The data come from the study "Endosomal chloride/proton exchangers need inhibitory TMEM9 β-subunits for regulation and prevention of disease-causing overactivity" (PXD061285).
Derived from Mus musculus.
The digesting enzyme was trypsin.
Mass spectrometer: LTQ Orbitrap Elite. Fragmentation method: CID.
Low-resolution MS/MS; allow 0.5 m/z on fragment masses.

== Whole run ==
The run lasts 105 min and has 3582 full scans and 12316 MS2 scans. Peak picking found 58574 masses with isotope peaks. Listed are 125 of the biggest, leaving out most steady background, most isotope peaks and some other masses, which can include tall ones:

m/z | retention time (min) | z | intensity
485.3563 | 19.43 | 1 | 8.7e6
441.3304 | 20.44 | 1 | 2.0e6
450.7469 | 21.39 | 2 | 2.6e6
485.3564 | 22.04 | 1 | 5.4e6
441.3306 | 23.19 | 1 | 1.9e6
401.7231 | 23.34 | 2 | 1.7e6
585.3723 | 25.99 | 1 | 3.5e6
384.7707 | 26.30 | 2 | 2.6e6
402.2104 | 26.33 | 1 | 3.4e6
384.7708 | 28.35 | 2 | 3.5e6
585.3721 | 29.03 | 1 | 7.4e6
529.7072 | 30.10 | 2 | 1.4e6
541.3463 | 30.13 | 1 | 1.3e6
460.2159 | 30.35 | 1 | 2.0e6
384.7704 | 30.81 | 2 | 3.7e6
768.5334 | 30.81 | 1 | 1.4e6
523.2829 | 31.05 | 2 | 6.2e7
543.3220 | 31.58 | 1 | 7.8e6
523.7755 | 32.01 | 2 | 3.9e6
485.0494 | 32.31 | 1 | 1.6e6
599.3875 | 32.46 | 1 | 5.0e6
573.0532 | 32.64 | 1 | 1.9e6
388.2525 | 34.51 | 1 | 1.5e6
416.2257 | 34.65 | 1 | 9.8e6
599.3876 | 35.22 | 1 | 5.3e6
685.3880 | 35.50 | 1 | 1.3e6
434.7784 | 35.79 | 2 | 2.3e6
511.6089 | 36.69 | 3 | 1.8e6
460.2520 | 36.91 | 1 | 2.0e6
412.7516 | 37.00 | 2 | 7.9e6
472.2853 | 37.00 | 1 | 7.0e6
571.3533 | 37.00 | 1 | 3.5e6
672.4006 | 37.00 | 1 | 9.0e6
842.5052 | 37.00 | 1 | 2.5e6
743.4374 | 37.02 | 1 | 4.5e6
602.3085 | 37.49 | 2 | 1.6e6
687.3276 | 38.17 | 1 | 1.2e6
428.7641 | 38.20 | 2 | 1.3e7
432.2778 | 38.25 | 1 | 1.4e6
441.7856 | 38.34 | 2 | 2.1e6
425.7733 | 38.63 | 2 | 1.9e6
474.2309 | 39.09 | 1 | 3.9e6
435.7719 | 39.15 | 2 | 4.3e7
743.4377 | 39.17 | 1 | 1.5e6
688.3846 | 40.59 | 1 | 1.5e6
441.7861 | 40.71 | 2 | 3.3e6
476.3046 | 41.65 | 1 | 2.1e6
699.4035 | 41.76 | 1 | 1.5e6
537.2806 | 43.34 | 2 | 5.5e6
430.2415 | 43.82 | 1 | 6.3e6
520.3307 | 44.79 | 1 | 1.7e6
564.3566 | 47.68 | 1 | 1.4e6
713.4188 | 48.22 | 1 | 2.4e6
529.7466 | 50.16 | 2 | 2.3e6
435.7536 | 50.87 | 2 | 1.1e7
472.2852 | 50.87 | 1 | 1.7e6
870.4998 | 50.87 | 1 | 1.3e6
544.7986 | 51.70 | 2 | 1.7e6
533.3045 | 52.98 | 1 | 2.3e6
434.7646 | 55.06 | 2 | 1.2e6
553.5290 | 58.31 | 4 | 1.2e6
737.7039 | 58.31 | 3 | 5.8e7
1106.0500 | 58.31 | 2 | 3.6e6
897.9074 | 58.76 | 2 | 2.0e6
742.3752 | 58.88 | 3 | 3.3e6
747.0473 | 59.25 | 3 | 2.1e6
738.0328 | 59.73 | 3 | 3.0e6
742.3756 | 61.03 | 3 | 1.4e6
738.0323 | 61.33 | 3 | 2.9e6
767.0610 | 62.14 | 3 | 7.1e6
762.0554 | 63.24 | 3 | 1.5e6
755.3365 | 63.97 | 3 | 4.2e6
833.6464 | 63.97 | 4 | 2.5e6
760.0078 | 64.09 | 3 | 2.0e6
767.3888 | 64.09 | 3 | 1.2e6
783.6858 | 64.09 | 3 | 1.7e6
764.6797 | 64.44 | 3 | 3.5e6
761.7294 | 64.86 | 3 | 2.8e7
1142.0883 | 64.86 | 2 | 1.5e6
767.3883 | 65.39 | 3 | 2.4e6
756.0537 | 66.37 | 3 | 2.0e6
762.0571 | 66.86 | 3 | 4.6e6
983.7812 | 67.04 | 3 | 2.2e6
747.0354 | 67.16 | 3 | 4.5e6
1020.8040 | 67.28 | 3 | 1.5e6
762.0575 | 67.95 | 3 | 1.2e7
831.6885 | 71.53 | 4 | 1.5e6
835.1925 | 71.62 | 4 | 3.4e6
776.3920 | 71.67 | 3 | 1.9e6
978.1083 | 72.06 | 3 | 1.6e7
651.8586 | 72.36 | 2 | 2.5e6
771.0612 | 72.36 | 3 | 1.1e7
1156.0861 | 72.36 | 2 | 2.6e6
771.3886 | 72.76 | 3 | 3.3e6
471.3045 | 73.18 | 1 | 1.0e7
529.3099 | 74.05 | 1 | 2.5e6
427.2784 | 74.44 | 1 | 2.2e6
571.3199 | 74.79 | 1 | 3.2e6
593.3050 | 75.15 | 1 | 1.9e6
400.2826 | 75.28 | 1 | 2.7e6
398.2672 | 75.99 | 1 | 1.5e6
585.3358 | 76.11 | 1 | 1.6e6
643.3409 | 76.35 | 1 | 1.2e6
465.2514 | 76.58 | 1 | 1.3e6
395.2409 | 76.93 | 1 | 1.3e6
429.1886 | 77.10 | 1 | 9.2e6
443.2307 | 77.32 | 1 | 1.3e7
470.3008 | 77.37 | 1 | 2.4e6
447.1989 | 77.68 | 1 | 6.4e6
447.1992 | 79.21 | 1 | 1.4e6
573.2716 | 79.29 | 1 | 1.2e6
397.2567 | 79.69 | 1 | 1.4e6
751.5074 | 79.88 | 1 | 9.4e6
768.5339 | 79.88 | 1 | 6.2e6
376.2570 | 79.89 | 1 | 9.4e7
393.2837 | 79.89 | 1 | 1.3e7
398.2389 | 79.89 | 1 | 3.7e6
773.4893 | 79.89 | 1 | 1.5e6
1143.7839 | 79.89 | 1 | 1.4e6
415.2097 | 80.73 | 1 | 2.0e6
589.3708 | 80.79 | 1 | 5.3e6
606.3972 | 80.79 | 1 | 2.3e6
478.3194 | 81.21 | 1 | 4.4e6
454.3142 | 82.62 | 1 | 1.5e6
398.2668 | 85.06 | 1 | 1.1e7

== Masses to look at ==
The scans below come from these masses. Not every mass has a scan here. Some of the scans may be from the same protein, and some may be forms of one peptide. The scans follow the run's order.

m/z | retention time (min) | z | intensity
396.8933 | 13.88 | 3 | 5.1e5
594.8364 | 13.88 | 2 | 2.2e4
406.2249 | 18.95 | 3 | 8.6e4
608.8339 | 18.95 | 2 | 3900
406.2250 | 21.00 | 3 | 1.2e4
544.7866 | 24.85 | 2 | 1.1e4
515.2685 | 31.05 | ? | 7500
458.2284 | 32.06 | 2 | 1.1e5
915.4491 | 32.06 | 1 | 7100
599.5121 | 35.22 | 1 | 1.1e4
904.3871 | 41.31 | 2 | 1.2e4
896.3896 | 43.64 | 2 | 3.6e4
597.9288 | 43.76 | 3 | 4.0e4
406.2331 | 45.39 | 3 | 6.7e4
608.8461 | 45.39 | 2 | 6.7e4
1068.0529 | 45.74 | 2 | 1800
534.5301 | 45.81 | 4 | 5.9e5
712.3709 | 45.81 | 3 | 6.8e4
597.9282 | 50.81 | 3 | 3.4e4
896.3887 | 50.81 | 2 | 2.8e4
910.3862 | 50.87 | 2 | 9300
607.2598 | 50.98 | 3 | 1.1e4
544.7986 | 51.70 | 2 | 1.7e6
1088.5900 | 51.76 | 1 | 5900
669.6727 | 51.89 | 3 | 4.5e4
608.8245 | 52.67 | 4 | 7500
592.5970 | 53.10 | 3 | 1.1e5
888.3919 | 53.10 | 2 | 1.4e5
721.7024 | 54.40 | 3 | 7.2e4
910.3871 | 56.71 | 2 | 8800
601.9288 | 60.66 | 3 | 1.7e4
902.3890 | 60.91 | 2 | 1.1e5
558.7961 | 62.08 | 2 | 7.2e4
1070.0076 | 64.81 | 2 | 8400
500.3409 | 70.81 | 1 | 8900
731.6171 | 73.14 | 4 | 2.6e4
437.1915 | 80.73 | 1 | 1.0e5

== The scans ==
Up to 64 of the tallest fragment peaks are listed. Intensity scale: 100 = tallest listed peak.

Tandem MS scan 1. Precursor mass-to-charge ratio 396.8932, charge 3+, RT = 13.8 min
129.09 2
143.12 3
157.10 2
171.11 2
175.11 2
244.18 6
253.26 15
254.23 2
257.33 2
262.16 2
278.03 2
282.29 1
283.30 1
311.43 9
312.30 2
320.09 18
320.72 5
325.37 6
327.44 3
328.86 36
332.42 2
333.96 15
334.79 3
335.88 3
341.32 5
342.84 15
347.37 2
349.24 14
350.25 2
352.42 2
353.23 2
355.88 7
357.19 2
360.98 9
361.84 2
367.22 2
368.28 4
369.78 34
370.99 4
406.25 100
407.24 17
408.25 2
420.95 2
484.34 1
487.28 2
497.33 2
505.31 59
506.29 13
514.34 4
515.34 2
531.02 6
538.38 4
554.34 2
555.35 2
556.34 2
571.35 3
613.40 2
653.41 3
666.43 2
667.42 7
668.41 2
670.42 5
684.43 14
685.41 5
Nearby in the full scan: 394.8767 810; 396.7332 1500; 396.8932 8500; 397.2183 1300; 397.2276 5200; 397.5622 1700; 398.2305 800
Candidate sequences:
#1 KKQEGIVGSSR (confidence 99%)
Source protein: H(+)/Cl(-) exchange transporter 3 (Clcn3, P51791)
Explained peaks:
y5^2+: 253.26
b2: 257.33
y2: 262.16
b6-H2O^2+: 333.96
b6^2+: 342.84
y3: 349.24
y3 M+1: 350.25
b3-NH3: 368.28
y4: 406.25
y4 M+1: 407.24
b4-NH3: 497.33
y5: 505.31
y5 M+1: 506.29
b4: 514.34
b4 M+1: 515.34
y10^2+: 531.02
b5-NH3: 554.34
b5: 571.35
b6-NH3: 667.42
b6-NH3 M+1: 668.41
b6: 684.43
b6 M+1: 685.41

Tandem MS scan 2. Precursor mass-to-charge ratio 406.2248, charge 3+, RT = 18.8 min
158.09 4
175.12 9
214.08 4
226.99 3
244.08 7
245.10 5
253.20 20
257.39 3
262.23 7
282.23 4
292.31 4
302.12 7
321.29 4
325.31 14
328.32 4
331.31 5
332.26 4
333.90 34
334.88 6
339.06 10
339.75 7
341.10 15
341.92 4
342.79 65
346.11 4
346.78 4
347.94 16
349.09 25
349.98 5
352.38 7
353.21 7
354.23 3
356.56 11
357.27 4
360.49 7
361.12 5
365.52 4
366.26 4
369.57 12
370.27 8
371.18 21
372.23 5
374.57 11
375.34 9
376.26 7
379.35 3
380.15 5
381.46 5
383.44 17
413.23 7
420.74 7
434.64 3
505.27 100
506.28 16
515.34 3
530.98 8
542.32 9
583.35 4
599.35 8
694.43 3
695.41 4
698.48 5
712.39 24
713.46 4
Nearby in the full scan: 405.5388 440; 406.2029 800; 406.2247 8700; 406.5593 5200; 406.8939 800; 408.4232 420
Candidate sequences:
#1 [+27.9949]-KKQEGIVGSSR (confidence 40%)
#2 K[+27.9949]KQEGIVGSSR (confidence 35%)
#3 KK[+27.9949]QEGIVGSSR (confidence 15%)
The peaks do not settle the modification site.
Source protein: H(+)/Cl(-) exchange transporter 3 (Clcn3, P51791)
Explained peaks for the first candidate:
y1-NH3: 158.09
y1: 175.12
y5^2+: 253.20
y2: 262.23
b6-H2O^2+: 347.94
y3: 349.09
b6^2+: 356.56
b3: 413.23
y5: 505.27
y5 M+1: 506.28
b4: 542.32
b5: 599.35
b6-H2O: 694.43
b6: 712.39
b6 M+1: 713.46

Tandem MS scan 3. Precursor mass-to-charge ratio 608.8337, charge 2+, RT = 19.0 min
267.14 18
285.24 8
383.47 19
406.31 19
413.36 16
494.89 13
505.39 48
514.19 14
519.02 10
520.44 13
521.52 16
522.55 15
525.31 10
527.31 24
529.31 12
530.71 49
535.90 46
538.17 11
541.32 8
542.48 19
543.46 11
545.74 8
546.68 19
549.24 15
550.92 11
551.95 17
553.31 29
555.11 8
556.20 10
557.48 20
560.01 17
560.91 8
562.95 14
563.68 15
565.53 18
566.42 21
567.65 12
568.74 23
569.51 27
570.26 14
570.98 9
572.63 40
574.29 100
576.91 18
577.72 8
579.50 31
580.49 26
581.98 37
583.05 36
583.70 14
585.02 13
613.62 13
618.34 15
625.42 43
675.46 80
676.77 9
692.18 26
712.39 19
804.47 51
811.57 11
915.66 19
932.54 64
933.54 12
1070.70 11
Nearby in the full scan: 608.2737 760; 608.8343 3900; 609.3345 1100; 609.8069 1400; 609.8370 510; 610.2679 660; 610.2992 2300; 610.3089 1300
Candidate sequences:
#1 K[+27.9949]KQEGIVGSSR (confidence 45%)
#2 KK[+27.9949]QEGIVGSSR (confidence 25%)
#3 [+27.9949]-KKQEGIVGSSR (confidence 20%)
The peaks do not settle the modification site.
Source protein: H(+)/Cl(-) exchange transporter 3 (Clcn3, P51791)
Explained peaks for the first candidate:
b2: 285.24
y4: 406.31
b3: 413.36
y5: 505.39
b4-NH3: 525.31
y10^2+: 530.71
b4: 542.48
y6: 618.34
y7: 675.46
b6: 712.39
y8: 804.47
b7: 811.57
y9: 932.54
y9 M+1: 933.54

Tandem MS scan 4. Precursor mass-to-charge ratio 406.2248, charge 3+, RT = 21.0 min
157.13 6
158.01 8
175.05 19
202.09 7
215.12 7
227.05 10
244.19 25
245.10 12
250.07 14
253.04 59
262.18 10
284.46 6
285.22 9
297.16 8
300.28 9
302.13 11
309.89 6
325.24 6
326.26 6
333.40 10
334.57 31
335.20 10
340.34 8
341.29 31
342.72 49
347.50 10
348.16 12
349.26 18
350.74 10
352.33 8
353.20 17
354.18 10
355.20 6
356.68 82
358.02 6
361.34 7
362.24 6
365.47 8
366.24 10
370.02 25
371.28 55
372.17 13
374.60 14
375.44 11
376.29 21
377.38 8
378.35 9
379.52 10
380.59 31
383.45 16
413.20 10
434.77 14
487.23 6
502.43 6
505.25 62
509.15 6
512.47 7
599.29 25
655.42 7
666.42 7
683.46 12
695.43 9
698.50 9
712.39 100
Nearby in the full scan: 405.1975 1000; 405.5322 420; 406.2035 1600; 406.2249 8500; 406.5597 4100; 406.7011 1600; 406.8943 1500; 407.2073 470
Candidate sequences:
#1 [+27.9949]-KKQEGIVGSSR (confidence 40%)
#2 K[+27.9949]KQEGIVGSSR (confidence 30%)
#3 KK[+27.9949]QEGIVGSSR (confidence 20%)
The peaks do not settle the modification site.
Source protein: H(+)/Cl(-) exchange transporter 3 (Clcn3, P51791)
Explained peaks for the first candidate:
y1 or y3^2+: 175.05
y5^2+: 253.04
y2: 262.18
b2: 285.22
b5^2+: 300.28
y6^2+: 309.89
y3: 349.26
b6^2+: 356.68
b3: 413.20
b8^2+: 434.77
y5-H2O: 487.23
y5: 505.25
b5: 599.29
b6: 712.39

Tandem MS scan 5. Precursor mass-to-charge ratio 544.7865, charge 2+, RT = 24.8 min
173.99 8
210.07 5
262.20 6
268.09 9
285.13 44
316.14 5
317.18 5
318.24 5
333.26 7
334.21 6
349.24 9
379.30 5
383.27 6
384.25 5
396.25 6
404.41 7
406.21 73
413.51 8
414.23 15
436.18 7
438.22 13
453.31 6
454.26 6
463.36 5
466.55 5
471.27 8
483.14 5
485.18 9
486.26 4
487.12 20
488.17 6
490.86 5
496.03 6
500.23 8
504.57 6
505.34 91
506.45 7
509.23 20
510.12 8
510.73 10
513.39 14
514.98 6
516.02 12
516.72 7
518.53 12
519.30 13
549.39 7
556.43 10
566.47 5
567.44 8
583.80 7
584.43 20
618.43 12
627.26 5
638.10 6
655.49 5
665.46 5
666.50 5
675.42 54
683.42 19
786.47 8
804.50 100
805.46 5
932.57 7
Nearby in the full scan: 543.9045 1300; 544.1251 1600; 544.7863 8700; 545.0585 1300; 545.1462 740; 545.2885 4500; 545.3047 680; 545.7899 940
Compared with scan 1, this peptide measures about 100.10 Da lighter. The peaks in common include scan 1's y2, y3, y4 and y5. Shifted by that mass: scan 1's b4 to 414.23 (b3 here), b5 to 471.27 (b4 here), b6 to 584.43 (b5 here).
Candidate sequences:
#1 K[+27.9949]QEGIVGSSR (confidence 90%)
Source protein: H(+)/Cl(-) exchange transporter 3 (Clcn3, P51791)
Explained peaks:
y2: 262.20
b2-NH3: 268.09
b2: 285.13
y3: 349.24
b3-H2O: 396.25
y4: 406.21
b3: 414.23
b4-H2O: 453.31
b4: 471.27
y5: 505.34
y5 M+1: 506.45
b5: 584.43
y6: 618.43
b6-H2O: 665.46
y7: 675.42
b6: 683.42
y8-H2O: 786.47
y8: 804.50
y8 M+1: 805.46
y9: 932.57

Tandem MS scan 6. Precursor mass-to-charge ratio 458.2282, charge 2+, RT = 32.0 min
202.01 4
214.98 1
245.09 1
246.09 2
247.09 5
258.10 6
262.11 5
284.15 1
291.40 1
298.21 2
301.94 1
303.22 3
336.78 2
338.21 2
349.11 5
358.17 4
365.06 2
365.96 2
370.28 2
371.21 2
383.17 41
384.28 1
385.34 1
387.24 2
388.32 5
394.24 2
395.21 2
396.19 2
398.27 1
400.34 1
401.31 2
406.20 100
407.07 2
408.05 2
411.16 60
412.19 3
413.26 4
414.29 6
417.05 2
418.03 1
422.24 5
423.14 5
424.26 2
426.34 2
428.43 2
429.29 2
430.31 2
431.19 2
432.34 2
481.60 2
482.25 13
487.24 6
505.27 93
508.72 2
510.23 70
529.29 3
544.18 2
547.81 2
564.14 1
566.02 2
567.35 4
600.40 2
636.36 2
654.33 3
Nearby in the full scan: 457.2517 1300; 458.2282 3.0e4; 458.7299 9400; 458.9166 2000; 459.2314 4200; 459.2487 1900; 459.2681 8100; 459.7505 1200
Relative to scan 1, this peptide measures about 273.22 Da lighter. Shared peaks include scan 1's y2, y3, y4 and y5. Moved by the same mass: scan 1's b6 to 411.16 (b4 here).
Candidate sequences:
#1 [-17.0265]-QEGIVGSSR (confidence 99%)
Source protein: H(+)/Cl(-) exchange transporter 3 (Clcn3, P51791)
Explained peaks:
y2: 262.11
y3: 349.11
y4: 406.20
y4 M+1: 407.07
b4: 411.16
b4 M+1: 412.19
a5: 482.25
y5-H2O: 487.24
y5: 505.27
b5: 510.23
b6: 567.35
b7: 654.33

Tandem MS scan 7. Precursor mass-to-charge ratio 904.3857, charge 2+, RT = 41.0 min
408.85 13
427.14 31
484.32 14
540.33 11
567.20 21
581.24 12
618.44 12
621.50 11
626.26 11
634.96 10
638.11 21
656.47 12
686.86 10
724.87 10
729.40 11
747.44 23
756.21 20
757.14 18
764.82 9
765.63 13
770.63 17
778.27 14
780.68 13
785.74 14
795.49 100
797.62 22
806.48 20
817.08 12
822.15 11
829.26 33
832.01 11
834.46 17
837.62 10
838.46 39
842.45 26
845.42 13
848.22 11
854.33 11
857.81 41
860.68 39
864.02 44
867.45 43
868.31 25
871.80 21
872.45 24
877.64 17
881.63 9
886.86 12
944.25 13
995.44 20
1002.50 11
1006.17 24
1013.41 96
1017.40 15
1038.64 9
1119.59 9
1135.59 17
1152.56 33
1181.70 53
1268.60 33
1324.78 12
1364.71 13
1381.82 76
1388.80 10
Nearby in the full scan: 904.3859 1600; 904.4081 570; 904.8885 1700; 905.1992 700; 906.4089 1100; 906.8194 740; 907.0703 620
Candidate sequences:
#1 HM[+15.9949]AQTANQDPASIM[+15.9949]FN (confidence 98%)
Source protein: H(+)/Cl(-) exchange transporter 3 (Clcn3, P51791)
Explained peaks:
y3: 427.14
b4: 484.32
y4: 540.33
b5-H2O: 567.20
b6: 656.47
b7: 770.63
y7: 795.49
b15^2+: 838.46
b9-H2O: 995.44
b9: 1013.41
y9: 1038.64
y10: 1152.56
b11: 1181.70
b12: 1268.60
y12: 1324.78
b13-NH3: 1364.71
b13: 1381.82

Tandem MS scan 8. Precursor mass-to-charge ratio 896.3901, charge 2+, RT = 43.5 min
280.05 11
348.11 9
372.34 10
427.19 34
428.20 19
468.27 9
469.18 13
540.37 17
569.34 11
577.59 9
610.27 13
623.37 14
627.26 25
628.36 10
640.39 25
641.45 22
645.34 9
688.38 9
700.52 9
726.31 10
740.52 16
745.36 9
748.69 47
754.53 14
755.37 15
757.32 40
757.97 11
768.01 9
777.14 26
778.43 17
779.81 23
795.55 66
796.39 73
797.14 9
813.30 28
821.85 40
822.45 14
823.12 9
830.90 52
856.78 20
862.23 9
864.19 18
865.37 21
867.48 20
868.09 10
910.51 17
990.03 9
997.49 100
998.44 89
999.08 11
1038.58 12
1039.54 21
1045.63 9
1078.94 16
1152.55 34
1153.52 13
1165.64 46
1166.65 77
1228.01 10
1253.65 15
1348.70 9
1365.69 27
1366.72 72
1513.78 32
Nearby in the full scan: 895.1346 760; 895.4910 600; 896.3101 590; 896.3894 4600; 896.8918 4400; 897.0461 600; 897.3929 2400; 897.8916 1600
Relative to scan 7, the neutral mass is about 15.99 Da lighter. Shared peaks include that scan's y3, y4, y7, y9 and y10. Moved by the same mass: scan 7's b4 to 468.27, b6 to 640.39, b7 to 754.53, b9 to 997.49, b11 to 1165.64.
Candidate sequences:
#1 HMAQTANQDPASIM[+15.9949]FN (confidence 99%)
Source protein: H(+)/Cl(-) exchange transporter 3 (Clcn3, P51791)
Explained peaks:
y2: 280.05
y3: 427.19
b4: 468.27
y4: 540.37
b5: 569.34
y5-NH3: 610.27
b6-NH3: 623.37
y5: 627.26
y5 M+1: 628.36
b6: 640.39
a7: 726.31
b7: 754.53
y7-NH3: 778.43
y7: 795.55
b8-NH3: 865.37
y8: 910.51
b9: 997.49
y9: 1038.58
y10: 1152.55
y10 M+1: 1153.52
b11: 1165.64
b13-NH3: 1348.70
b13: 1365.69

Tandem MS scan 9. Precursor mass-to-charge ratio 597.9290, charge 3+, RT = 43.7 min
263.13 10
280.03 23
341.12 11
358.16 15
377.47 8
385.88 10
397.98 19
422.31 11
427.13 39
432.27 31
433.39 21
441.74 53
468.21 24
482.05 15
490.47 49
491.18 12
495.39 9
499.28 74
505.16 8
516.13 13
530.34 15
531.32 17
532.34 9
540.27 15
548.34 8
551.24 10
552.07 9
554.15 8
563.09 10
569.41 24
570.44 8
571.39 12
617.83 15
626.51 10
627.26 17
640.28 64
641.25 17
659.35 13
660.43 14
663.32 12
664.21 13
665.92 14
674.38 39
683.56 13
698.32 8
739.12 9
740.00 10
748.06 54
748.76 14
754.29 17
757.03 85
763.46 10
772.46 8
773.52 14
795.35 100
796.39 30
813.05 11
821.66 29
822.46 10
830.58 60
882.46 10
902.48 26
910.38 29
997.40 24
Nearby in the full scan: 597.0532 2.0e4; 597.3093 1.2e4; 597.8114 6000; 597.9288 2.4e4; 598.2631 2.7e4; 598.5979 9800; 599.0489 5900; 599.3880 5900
Same neutral mass as scan 8, in a different charge state and at about the same time. The peaks in common include that scan's b7, b9, y2, y3, y4, y5, y7 and y8.
Candidate sequences:
#1 HMAQTANQDPASIM[+15.9949]FN (confidence 99%)
Source protein: H(+)/Cl(-) exchange transporter 3 (Clcn3, P51791)
Explained peaks:
y2-NH3: 263.13
y2: 280.03
y3: 427.13
b8^2+: 441.74
b4: 468.21
b9^2+: 499.28
y4: 540.27
b5-H2O: 551.24
y5: 627.26
b6: 640.28
b6 M+1: 641.25
b13-H2O^2+: 674.38
b13^2+: 683.56
y6: 698.32
b14-H2O^2+: 748.06
b7: 754.29
b14^2+: 757.03
y7: 795.35
y7 M+1: 796.39
b15^2+: 830.58
b8: 882.46
y8: 910.38
b9: 997.40

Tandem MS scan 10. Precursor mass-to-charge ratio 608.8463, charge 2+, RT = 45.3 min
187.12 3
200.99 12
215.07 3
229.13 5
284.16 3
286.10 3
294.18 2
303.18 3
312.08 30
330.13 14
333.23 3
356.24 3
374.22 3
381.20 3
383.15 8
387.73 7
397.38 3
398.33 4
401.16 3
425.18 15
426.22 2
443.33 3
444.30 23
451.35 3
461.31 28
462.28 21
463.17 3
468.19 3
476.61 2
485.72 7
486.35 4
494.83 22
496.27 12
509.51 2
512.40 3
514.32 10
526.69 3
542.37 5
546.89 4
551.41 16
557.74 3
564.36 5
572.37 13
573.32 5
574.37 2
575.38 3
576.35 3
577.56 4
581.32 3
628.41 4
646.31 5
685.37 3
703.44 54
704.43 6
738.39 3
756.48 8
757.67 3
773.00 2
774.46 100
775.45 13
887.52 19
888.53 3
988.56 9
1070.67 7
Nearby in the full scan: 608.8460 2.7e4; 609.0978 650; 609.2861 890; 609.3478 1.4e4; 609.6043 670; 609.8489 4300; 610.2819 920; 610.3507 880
Candidate sequences:
#1 DLTIAIESARK (confidence 99%)
Source protein: H(+)/Cl(-) exchange transporter 3 (Clcn3, P51791)
Explained peaks:
a2: 200.99
b2: 229.13
y2: 303.18
b3-H2O: 312.08
b3: 330.13
y3-H2O: 356.24
y3: 374.22
y7^2+: 387.73
b4-H2O: 425.18
b4-H2O M+1: 426.22
y4-NH3 or y8^2+: 444.30
y4: 461.31
y9^2+: 494.83
b5-H2O: 496.27
b5: 514.32
y10^2+: 551.41
y5-H2O: 572.37
y6-H2O: 685.37
y6: 703.44
y6 M+1: 704.43
b7-H2O: 738.39
b7 or y7-H2O: 756.48
y7: 774.46
y7 M+1: 775.45
y8: 887.52
y8 M+1: 888.53
y9: 988.56
b10: 1070.67

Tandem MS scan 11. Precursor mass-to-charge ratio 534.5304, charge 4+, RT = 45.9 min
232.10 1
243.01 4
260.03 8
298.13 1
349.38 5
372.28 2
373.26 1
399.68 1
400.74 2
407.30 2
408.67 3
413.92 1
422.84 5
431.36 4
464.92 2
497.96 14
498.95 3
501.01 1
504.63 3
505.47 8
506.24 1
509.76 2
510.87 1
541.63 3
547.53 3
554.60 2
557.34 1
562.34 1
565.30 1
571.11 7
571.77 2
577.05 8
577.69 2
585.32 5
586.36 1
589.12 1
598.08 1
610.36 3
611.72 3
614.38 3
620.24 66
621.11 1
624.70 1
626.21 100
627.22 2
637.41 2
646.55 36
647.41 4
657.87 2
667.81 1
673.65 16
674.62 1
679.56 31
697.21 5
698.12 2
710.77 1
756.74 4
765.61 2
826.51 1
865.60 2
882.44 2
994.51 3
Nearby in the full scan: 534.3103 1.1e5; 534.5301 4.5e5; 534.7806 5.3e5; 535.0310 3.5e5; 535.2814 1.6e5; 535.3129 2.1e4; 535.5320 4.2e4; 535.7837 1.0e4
Candidate sequences:
#1 VC[+57.0215]FAQHTPSLPAESPRPLK (confidence 99%)
Source protein: H(+)/Cl(-) exchange transporter 3 (Clcn3, P51791)
Explained peaks:
b2: 260.03
y9^2+: 497.96
y5: 610.36
b11^2+: 620.24
y17^3+ or b17^3+: 626.21
y12-H2O^2+: 637.41
y12^2+: 646.55
y18-H2O^3+ or y18-NH3^3+: 673.65
y18^3+: 679.56
y14^2+: 765.61
y9: 994.51

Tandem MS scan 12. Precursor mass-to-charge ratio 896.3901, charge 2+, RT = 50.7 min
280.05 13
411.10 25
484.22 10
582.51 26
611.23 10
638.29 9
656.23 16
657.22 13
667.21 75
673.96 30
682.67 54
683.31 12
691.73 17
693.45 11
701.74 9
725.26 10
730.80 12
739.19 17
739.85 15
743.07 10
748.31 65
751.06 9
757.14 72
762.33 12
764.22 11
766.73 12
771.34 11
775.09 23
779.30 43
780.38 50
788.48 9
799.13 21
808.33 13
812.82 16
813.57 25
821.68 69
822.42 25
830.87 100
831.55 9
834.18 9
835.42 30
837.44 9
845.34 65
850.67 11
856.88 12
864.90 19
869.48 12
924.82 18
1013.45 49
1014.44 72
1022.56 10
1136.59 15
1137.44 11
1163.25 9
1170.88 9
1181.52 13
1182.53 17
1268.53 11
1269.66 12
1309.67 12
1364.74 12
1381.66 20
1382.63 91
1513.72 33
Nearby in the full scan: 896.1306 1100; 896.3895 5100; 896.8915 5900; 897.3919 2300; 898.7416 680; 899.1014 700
Against scan 7, this peptide measures about 15.99 Da lighter. The peaks in common include that scan's b4, b6, b9, b11, b12 and b13. Moved by the same mass: scan 7's y3 to 411.10, y7 to 779.30, y9 to 1022.56, y10 to 1136.59.
Candidate sequences:
#1 HM[+15.9949]AQTANQDPASIMFN (confidence 98%)
Source protein: H(+)/Cl(-) exchange transporter 3 (Clcn3, P51791)
Explained peaks:
y2: 280.05
y3: 411.10
b4: 484.22
y5: 611.23
b6-H2O: 638.29
b6: 656.23
b14^2+: 757.14
y7-NH3: 762.33
y7: 779.30
b9: 1013.45
y9: 1022.56
y10: 1136.59
y10 M+1: 1137.44
b11: 1181.52
b12: 1268.53
b13-NH3: 1364.74
b13: 1381.66

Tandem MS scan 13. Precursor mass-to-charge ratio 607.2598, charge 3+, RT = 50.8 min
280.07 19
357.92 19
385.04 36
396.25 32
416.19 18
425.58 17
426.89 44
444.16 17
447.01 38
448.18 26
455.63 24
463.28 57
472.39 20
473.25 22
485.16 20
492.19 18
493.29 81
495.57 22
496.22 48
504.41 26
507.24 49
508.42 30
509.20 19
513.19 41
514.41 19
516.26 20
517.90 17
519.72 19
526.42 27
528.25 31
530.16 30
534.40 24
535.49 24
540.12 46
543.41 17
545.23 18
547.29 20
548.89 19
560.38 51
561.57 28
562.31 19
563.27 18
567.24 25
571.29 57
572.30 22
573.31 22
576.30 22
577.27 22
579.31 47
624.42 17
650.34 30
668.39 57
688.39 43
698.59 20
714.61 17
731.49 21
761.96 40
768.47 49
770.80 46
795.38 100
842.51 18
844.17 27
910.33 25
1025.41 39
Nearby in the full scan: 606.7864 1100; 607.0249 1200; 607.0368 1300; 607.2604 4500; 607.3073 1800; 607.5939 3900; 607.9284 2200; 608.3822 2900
Relative to scan 7, the neutral mass is about 12.00 Da heavier. Recurring here: that scan's y3, y4 and y7. Moved by the same mass: scan 7's b4 to 496.22, b6 to 668.39, b9 to 1025.41.
Candidate sequences:
#1 [+27.9949]-HMAQTANQDPASIM[+15.9949]FN (confidence 80%)
Source protein: H(+)/Cl(-) exchange transporter 3 (Clcn3, P51791), if the peptide is right
Explained peaks:
y2: 280.07
y3: 426.89
b8^2+: 455.63
b4: 496.22
b9-H2O^2+: 504.41
b9^2+: 513.19
y4: 540.12
b6-H2O: 650.34
b6: 668.39
b14^2+: 770.80
y7: 795.38
y8 or b8: 910.33
b9: 1025.41

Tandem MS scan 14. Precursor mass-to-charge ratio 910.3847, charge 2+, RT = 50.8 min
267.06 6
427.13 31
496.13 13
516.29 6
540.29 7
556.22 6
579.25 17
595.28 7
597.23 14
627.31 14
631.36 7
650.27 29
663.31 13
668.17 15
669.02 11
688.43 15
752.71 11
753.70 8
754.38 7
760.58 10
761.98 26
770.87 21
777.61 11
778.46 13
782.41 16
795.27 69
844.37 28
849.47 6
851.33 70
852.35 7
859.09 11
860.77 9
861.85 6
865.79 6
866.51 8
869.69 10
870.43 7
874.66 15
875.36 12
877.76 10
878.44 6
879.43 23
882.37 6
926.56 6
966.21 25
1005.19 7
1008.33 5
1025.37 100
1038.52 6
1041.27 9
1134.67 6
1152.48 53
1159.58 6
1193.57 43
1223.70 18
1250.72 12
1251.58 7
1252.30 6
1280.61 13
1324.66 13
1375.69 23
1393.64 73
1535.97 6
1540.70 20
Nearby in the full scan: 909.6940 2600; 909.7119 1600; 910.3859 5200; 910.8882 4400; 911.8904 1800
Compared with scan 7, this peptide measures about 12.00 Da heavier. Recurring here: that scan's y3, y4, y7, y9, y10 and y12. Moved by the same mass: scan 7's b4 to 496.13, b6 to 668.17, b7 to 782.41, b9 to 1025.37, b11 to 1193.57.
Candidate sequences:
#1 [+27.9949]-HMAQTANQDPASIM[+15.9949]FN (confidence 85%)
Source protein: H(+)/Cl(-) exchange transporter 3 (Clcn3, P51791)
Explained peaks:
y3: 427.13
b4: 496.13
y4: 540.29
b5-H2O: 579.25
b5: 597.23
y5: 627.31
b6-H2O: 650.27
b6: 668.17
a7: 754.38
b14^2+: 770.87
y7-NH3: 778.46
b7: 782.41
y7: 795.27
b15^2+: 844.37
a8: 882.37
b9-NH3: 1008.33
b9: 1025.37
y9: 1038.52
y10-H2O: 1134.67
y10: 1152.48
b11: 1193.57
y11: 1223.70
b12: 1280.61
y12: 1324.66
b13-H2O: 1375.69
b13: 1393.64
b14: 1540.70

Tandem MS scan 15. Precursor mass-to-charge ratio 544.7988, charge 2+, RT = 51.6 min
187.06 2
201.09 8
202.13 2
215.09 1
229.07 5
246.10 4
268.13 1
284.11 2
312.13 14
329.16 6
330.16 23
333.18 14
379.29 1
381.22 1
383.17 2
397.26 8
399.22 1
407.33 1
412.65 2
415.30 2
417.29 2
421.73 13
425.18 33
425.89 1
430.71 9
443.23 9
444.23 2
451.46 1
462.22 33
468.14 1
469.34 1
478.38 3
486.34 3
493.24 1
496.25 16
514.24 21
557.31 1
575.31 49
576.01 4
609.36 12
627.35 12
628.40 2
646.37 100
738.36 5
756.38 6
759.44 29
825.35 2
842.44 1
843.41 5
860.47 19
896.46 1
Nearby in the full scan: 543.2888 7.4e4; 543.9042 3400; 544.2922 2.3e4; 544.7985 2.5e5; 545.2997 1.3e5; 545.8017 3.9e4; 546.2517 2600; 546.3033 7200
Against scan 10, the neutral mass is about 128.10 Da lighter. Recurring here: that scan's b3 and b5. Moved by the same mass: scan 10's y3 to 246.10 (y2 here), y4 to 333.18 (y3 here), y6 to 575.31 (y5 here), y7 to 646.37 (y6 here), y8 to 759.44 (y7 here).
Candidate sequences:
#1 DLTIAIESAR (confidence 99%)
Source protein: H(+)/Cl(-) exchange transporter 3 (Clcn3, P51791)
Explained peaks:
a2: 201.09
y2: 246.10
b3-H2O: 312.13
b3: 330.16
y3: 333.18
y8-H2O^2+: 421.73
b4-H2O: 425.18
y8^2+: 430.71
b4: 443.23
y4: 462.22
y9-H2O^2+: 478.38
a5: 486.34
b5-H2O: 496.25
b5: 514.24
y5: 575.31
b6-H2O: 609.36
b6: 627.35
y6: 646.37
b7-H2O: 738.36
b7: 756.38
y7: 759.44
y8: 860.47

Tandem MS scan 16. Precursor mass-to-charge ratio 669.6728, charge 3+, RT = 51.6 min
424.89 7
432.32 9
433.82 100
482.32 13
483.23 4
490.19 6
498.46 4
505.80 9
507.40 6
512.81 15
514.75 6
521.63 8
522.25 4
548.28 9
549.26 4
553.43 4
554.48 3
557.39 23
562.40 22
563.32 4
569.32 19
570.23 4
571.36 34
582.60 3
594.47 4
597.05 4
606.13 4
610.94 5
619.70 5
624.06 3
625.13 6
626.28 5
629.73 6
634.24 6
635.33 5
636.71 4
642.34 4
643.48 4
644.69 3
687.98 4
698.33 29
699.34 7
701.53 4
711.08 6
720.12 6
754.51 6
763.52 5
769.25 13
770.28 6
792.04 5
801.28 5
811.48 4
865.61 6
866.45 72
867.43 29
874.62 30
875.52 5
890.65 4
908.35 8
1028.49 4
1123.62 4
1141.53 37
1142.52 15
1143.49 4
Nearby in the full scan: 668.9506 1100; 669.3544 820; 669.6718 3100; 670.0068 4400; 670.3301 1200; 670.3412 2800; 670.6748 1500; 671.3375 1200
Relative to scan 11, this peptide measures about 128.10 Da lighter. Shifted by that mass, divided by the ion's charge: scan 11's y5 to 482.32 (y4 here), y9 to 866.45 (y8 here), y9^2+ to 433.82 (y8^2+ here), y14^2+ to 701.53 (y13^2+ here).
Candidate sequences:
#1 VC[+57.0215]FAQHTPSLPAESPRPL (confidence 99%)
Source protein: H(+)/Cl(-) exchange transporter 3 (Clcn3, P51791)
Explained peaks:
y8^2+: 433.82
y4: 482.32
y4 M+1: 483.23
b9-H2O^2+: 505.80
b9^2+: 514.75
b10-H2O^2+: 562.40
y5: 569.32
y5 M+1: 570.23
b10^2+: 571.36
y6: 698.33
y6 M+1: 699.34
y13^2+: 701.53
y8: 866.45
y8 M+1: 867.43
y16^2+: 874.62
b9: 1028.49
b10: 1141.53
b10 M+1: 1142.52

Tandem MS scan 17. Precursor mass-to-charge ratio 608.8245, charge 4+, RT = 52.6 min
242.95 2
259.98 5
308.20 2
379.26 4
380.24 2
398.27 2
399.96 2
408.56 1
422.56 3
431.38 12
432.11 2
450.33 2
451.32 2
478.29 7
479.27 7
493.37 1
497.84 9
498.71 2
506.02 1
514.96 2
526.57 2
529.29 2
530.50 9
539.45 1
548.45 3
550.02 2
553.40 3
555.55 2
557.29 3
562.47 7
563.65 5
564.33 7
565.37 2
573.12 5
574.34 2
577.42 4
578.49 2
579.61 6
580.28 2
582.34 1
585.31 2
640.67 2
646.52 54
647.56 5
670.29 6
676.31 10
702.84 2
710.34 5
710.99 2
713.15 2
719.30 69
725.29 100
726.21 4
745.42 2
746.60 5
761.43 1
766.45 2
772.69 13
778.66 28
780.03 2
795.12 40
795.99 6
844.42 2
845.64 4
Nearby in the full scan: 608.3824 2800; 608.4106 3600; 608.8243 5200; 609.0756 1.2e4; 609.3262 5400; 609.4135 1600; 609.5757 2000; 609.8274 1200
Candidate sequences:
#1 VC[+57.0215]FAQHTPSLPAESPRPLK[+27.9949]LR (confidence 50%)
#2 VC[+57.0215]FAQHTPSLPAES[+27.9949]PRPLKLR (confidence 25%)
The peaks do not settle the modification site.
Source protein: H(+)/Cl(-) exchange transporter 3 (Clcn3, P51791), if the peptide is right
Explained peaks for the first candidate:
b2: 259.98
a3: 379.26
y11^3+: 431.38
b4: 478.29
y8^2+: 497.84
y14^3+: 530.50
y4: 557.29
y11^2+: 646.52
y18^3+: 676.31
y19^3+ or b6-H2O: 725.29
y13^2+: 746.60
y20^3+: 778.66
y14^2+: 795.12
b7: 844.42
y15^2+: 845.64

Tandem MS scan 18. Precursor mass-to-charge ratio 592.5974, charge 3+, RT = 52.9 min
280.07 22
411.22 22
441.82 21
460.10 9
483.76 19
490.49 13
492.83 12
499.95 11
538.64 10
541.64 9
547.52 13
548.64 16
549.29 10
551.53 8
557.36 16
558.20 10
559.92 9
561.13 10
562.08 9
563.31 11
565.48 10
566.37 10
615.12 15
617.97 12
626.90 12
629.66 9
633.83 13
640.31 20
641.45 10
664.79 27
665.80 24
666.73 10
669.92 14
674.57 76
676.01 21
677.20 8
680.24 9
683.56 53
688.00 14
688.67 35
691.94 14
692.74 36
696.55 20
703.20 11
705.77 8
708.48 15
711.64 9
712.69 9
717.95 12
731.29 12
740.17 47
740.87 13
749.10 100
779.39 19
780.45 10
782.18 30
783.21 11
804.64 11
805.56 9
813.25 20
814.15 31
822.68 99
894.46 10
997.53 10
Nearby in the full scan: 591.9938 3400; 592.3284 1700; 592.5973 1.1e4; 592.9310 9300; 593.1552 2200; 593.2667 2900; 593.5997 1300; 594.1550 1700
Relative to scan 9, the neutral mass is about 15.99 Da lighter. Shared peaks include that scan's b6, b8^2+, b9, b13^2+ and y2. Moved by the same mass, divided by the ion's charge: scan 9's b14^2+ to 749.10, b15^2+ to 822.68, y3 to 411.22, y7 to 779.39, y8 to 894.46.
Candidate sequences:
#1 HMAQTANQDPASIMFN (confidence 99%)
Source protein: H(+)/Cl(-) exchange transporter 3 (Clcn3, P51791)
Explained peaks:
y2: 280.07
y3: 411.22
b8^2+: 441.82
b12^2+: 626.90
b6: 640.31
b6 M+1: 641.45
b13-H2O^2+: 674.57
b13^2+: 683.56
b14^2+: 749.10
y7: 779.39
y7 M+1: 780.45
b15^2+: 822.68
y8: 894.46
b9: 997.53

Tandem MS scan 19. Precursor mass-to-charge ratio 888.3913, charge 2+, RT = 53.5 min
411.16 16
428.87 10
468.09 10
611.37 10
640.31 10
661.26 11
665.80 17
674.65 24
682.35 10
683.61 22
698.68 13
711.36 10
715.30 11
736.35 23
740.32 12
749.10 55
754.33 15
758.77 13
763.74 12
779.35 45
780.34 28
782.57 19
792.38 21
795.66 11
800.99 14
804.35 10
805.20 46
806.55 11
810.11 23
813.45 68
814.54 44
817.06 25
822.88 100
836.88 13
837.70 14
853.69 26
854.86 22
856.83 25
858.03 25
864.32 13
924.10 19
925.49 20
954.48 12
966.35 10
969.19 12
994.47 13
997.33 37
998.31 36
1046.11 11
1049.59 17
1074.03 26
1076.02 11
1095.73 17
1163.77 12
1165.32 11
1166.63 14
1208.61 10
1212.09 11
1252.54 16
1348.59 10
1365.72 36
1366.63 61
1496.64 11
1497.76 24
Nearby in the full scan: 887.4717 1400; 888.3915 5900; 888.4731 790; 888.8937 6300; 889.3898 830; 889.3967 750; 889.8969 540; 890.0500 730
The same neutral mass as scan 18, at another charge. The peaks in common include scan 18's b6, b9, b14^2+, y3 and y7.
Candidate sequences:
#1 HMAQTANQDPASIMFN (confidence 99%)
Source protein: H(+)/Cl(-) exchange transporter 3 (Clcn3, P51791)
Explained peaks:
y3: 411.16
b4: 468.09
y5: 611.37
b6: 640.31
y6: 682.35
b7-H2O: 736.35
b14^2+: 749.10
b7: 754.33
y7: 779.35
y7 M+1: 780.34
b8-H2O: 864.32
b9: 997.33
b11: 1165.32
b12: 1252.54
b13-NH3: 1348.59
b13: 1365.72
b14: 1496.64

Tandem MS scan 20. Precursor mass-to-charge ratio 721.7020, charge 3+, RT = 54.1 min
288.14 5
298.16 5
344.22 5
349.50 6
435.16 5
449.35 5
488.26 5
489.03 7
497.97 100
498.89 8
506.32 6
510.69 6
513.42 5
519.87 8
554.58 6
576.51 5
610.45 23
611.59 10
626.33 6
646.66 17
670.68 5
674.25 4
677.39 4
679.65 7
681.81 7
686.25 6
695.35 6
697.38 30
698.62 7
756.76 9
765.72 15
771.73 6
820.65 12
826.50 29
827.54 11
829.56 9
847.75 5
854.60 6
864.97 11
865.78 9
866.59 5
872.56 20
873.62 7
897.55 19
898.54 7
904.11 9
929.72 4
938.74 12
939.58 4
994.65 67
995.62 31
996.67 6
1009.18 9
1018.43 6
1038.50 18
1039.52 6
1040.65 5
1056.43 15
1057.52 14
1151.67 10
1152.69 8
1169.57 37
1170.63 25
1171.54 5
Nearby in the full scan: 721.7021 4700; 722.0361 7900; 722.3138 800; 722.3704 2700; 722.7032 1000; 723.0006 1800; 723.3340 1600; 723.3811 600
Compared with scan 11, this peptide measures about 27.99 Da heavier. Recurring here: that scan's y5, y9, y9^2+, y12^2+ and y14^2+. Moved by the same mass: that scan's b2 to 288.14.
Candidate sequences:
#1 [+27.9949]-VC[+57.0215]FAQHTPSLPAESPRPLK (confidence 90%)
Source protein: H(+)/Cl(-) exchange transporter 3 (Clcn3, P51791)
Explained peaks:
b2: 288.14
b3: 435.16
y8^2+: 449.35
b4-H2O: 488.26
y9^2+: 497.97
b4: 506.32
y4: 513.42
y10^2+: 554.58
y5: 610.45
y5 M+1: 611.59
y12^2+: 646.66
y6 or y13^2+: 697.38
y14^2+: 765.72
y15-H2O^2+: 820.65
y7: 826.50
y7 M+1: 827.54
y15^2+: 829.56
y16^2+: 864.97
y8: 897.55
y8 M+1: 898.54
b16^2+: 904.11
y17^2+: 938.74
y9: 994.65
y9 M+1: 995.62
b18^2+: 1009.18
b9-H2O: 1038.50
b9-H2O M+1: 1039.52
b9: 1056.43
b10: 1169.57
b10 M+1: 1170.63

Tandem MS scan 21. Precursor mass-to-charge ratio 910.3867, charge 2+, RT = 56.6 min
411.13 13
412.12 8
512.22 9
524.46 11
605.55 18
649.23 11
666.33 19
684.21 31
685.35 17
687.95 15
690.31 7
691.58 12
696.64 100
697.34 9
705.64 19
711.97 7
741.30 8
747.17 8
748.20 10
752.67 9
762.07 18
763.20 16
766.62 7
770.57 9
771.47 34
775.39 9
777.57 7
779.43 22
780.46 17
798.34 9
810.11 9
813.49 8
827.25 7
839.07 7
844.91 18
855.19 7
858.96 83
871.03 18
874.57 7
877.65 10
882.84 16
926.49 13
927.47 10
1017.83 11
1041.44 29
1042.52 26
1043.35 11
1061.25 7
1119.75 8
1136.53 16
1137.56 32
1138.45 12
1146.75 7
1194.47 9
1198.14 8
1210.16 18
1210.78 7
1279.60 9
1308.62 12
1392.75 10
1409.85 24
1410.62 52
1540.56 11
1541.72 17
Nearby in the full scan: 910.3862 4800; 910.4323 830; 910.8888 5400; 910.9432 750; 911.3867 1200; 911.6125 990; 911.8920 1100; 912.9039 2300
Compared with scan 12, this peptide measures about 27.99 Da heavier. The peaks in common include scan 12's y3, y7 and y10. Shifted by that mass: that scan's b4 to 512.22, b6 to 684.21, b9 to 1041.44.
Candidate sequences:
#1 [+27.9949]-HM[+15.9949]AQTANQDPASIMFN (confidence 80%)
Source protein: H(+)/Cl(-) exchange transporter 3 (Clcn3, P51791), if the peptide is right
Explained peaks:
y3: 411.13
b4: 512.22
b6-H2O: 666.33
b6: 684.21
b6 M+1: 685.35
y7: 779.43
b7: 798.34
b8: 926.49
b8 M+1: 927.47
b9: 1041.44
y10: 1136.53
b12-NH3: 1279.60
y12: 1308.62
b14: 1540.56

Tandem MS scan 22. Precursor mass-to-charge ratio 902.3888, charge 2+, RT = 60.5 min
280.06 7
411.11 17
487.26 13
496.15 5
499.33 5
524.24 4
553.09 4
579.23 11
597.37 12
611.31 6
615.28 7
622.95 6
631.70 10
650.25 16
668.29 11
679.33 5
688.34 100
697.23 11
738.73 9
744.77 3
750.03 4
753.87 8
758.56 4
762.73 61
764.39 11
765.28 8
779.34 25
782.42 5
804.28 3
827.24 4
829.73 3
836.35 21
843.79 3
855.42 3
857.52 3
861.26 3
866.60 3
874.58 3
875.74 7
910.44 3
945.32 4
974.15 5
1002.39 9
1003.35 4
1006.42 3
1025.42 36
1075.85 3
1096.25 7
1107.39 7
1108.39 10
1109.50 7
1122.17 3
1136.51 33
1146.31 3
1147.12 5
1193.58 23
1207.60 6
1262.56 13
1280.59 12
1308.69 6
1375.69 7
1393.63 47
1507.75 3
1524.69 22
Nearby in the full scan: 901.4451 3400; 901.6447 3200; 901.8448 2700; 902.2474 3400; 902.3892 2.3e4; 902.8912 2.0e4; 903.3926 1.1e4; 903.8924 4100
Against scan 14, the neutral mass is about 15.99 Da lighter. Recurring here: scan 14's b4, b6, b7, b9, b11, b12 and b13. Shifted by that mass, divided by the ion's charge: scan 14's b14 to 1524.69, b14^2+ to 762.73, b15^2+ to 836.35, y3 to 411.11, y4 to 524.24.
Candidate sequences:
#1 [+27.9949]-HMAQTANQDPASIMFN (confidence 75%)
Source protein: H(+)/Cl(-) exchange transporter 3 (Clcn3, P51791), if the peptide is right
Explained peaks:
y3: 411.11
b4: 496.15
y4: 524.24
b5-H2O: 579.23
b5 or b11^2+: 597.37
y5: 611.31
b6-H2O: 650.25
b6: 668.29
b13-H2O^2+: 688.34
b13^2+: 697.23
b14^2+: 762.73
b7-H2O: 764.39
y7: 779.34
b7: 782.42
b15^2+: 836.35
b8: 910.44
b9: 1025.42
y10: 1136.51
b11: 1193.58
y11: 1207.60
b12-H2O: 1262.56
b12: 1280.59
y12: 1308.69
b13-H2O: 1375.69
b13: 1393.63
b14: 1524.69

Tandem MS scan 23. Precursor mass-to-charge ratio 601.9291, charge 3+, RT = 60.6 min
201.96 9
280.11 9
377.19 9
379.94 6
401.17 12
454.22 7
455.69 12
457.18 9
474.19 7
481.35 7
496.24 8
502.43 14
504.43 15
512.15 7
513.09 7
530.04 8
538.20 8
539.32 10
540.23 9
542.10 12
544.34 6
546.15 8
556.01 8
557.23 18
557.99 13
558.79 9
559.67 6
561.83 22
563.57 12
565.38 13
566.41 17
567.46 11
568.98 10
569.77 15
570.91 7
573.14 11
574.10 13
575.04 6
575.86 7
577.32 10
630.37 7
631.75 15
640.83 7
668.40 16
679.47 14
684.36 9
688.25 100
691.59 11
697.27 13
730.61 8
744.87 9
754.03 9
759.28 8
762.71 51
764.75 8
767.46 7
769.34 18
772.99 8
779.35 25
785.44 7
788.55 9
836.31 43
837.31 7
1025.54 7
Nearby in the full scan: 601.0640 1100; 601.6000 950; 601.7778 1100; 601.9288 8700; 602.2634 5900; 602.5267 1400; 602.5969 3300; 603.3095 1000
Relative to scan 14, this peptide measures about 15.99 Da lighter. Shared peaks include that scan's b4, b6 and b9. Shifted by that mass, divided by the ion's charge: scan 14's b14^2+ to 762.71, b15^2+ to 836.31, y7 to 779.35.
Candidate sequences:
#1 [+27.9949]-HMAQTANQDPASIMFN (confidence 80%)
Source protein: H(+)/Cl(-) exchange transporter 3 (Clcn3, P51791), if the peptide is right
Explained peaks:
y2: 280.11
b8^2+: 455.69
b4: 496.24
b9-H2O^2+: 504.43
b10^2+: 561.83
b12-H2O^2+: 631.75
b12^2+: 640.83
b6: 668.40
b13-H2O^2+: 688.25
b13^2+: 697.27
b14-H2O^2+: 754.03
b14^2+: 762.71
y7: 779.35
b15^2+: 836.31
b9: 1025.54

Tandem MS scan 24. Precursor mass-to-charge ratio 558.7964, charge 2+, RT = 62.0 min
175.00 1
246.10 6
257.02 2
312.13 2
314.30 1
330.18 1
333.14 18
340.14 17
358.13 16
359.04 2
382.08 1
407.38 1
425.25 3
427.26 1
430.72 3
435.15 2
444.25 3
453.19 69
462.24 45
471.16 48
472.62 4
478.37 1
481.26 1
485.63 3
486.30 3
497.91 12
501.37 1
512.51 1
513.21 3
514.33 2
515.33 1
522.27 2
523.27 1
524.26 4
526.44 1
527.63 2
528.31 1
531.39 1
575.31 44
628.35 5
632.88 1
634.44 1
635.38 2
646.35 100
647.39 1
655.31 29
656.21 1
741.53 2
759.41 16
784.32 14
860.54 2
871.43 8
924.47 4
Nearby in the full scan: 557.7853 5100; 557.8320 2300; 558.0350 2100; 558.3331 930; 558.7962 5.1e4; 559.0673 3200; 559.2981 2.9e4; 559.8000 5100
Against scan 15, the neutral mass is about 28.00 Da heavier. Recurring here: that scan's y2, y3, y4, y5, y6, y7, y8 and y8^2+. Shifted by that mass: scan 15's b3 to 358.13, b4 to 471.16, b6 to 655.31, b7 to 784.32.
Candidate sequences:
#1 [+27.9949]-DLTIAIESAR (confidence 85%)
Source protein: H(+)/Cl(-) exchange transporter 3 (Clcn3, P51791)
Explained peaks:
y2: 246.10
y3: 333.14
b3-H2O: 340.14
b3: 358.13
b3 M+1: 359.04
y8^2+: 430.72
y4-H2O: 444.25
b4-H2O: 453.19
y4: 462.24
b4: 471.16
b5-H2O: 524.26
y5: 575.31
y6-H2O: 628.35
y6: 646.35
y6 M+1: 647.39
b6: 655.31
b6 M+1: 656.21
y7: 759.41
b7: 784.32
y8: 860.54
b8: 871.43
b9-H2O: 924.47

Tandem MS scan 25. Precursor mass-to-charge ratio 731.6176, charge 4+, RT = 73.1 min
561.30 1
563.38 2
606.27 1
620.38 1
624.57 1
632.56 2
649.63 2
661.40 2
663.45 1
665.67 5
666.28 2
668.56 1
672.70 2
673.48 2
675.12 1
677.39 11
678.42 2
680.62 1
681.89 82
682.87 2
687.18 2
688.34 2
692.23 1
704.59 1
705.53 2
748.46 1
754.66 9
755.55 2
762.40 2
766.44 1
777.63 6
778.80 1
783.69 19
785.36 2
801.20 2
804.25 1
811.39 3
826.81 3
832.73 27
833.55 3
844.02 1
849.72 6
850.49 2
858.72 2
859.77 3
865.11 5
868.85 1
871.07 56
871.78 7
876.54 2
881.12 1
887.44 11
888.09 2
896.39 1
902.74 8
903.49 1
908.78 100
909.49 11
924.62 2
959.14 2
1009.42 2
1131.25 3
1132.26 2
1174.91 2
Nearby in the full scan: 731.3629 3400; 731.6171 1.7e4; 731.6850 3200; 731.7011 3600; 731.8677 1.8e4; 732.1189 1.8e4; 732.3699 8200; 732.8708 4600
Candidate sequences:
#1 SILDM[+15.9949]SPFTVTDHTPM[+15.9949]EIVVDIFRK (confidence 98%)
Source protein: H(+)/Cl(-) exchange transporter 3 (Clcn3, P51791)
Explained peaks:
y4: 563.38
y5-NH3: 661.40
y11^2+: 681.89
y19^3+: 754.66
y20^3+: 783.69
y13^2+: 801.20
y21^3+: 832.73
y22^3+: 871.07
y7: 876.54
y23^3+ or y15^2+: 908.78
y19^2+: 1131.25
y20^2+: 1174.91

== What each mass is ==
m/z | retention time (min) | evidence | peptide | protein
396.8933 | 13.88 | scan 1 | KKQEGIVGSSR | Clcn3
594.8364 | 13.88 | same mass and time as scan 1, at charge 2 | KKQEGIVGSSR | Clcn3
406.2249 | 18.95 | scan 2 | [+27.9949]-KKQEGIVGSSR (site uncertain) | Clcn3
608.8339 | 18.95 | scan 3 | K[+27.9949]KQEGIVGSSR (site uncertain) | Clcn3
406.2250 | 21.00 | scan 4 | [+27.9949]-KKQEGIVGSSR (site uncertain) | Clcn3
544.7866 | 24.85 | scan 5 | K[+27.9949]QEGIVGSSR | Clcn3
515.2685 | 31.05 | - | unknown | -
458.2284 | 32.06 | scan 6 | [-17.0265]-QEGIVGSSR | Clcn3
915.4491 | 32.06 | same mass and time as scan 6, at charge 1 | [-17.0265]-QEGIVGSSR | Clcn3
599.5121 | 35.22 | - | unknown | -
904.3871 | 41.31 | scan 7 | HM[+15.9949]AQTANQDPASIM[+15.9949]FN | Clcn3
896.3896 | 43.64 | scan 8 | HMAQTANQDPASIM[+15.9949]FN | Clcn3
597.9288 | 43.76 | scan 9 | HMAQTANQDPASIM[+15.9949]FN | Clcn3
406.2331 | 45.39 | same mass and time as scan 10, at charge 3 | DLTIAIESARK | Clcn3
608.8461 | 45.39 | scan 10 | DLTIAIESARK | Clcn3
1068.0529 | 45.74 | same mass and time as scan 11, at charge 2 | VC[+57.0215]FAQHTPSLPAESPRPLK | Clcn3
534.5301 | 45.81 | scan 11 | VC[+57.0215]FAQHTPSLPAESPRPLK | Clcn3
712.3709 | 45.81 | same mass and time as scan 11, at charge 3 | VC[+57.0215]FAQHTPSLPAESPRPLK | Clcn3
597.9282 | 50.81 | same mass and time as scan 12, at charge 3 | HM[+15.9949]AQTANQDPASIMFN | Clcn3
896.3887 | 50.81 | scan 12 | HM[+15.9949]AQTANQDPASIMFN | Clcn3
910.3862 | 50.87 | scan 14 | [+27.9949]-HMAQTANQDPASIM[+15.9949]FN | Clcn3
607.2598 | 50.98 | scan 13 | [+27.9949]-HMAQTANQDPASIM[+15.9949]FN (uncertain) | Clcn3, if the peptide is right
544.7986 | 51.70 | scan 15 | DLTIAIESAR | Clcn3
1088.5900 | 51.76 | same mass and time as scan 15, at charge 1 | DLTIAIESAR | Clcn3
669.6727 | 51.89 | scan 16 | VC[+57.0215]FAQHTPSLPAESPRPL | Clcn3
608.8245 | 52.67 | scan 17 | VC[+57.0215]FAQHTPSLPAESPRPLK[+27.9949]LR (only a guess) | Clcn3, if the peptide is right
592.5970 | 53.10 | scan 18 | HMAQTANQDPASIMFN | Clcn3
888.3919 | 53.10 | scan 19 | HMAQTANQDPASIMFN | Clcn3
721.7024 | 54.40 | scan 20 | [+27.9949]-VC[+57.0215]FAQHTPSLPAESPRPLK | Clcn3
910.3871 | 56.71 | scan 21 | [+27.9949]-HM[+15.9949]AQTANQDPASIMFN (uncertain) | Clcn3, if the peptide is right
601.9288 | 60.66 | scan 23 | [+27.9949]-HMAQTANQDPASIMFN (uncertain) | Clcn3, if the peptide is right
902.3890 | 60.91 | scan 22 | [+27.9949]-HMAQTANQDPASIMFN (uncertain) | Clcn3, if the peptide is right
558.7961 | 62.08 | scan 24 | [+27.9949]-DLTIAIESAR | Clcn3
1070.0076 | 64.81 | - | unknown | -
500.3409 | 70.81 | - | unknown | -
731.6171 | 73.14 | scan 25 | SILDM[+15.9949]SPFTVTDHTPM[+15.9949]EIVVDIFRK | Clcn3
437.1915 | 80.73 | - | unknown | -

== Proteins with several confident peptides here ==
- Scans 1, 2, 3, 4, 5, 6, 7, 8, 9, 10, 11, 12, 14, 15, 16, 18, 19, 20, 24 and 25: 9 peptides of H(+)/Cl(-) exchange transporter 3 (Clcn3, P51791). These scans cover residues 711-750, 753-777 and 803-818 of its 818 residues. Scans 13, 17, 21, 22 and 23 may belong here too.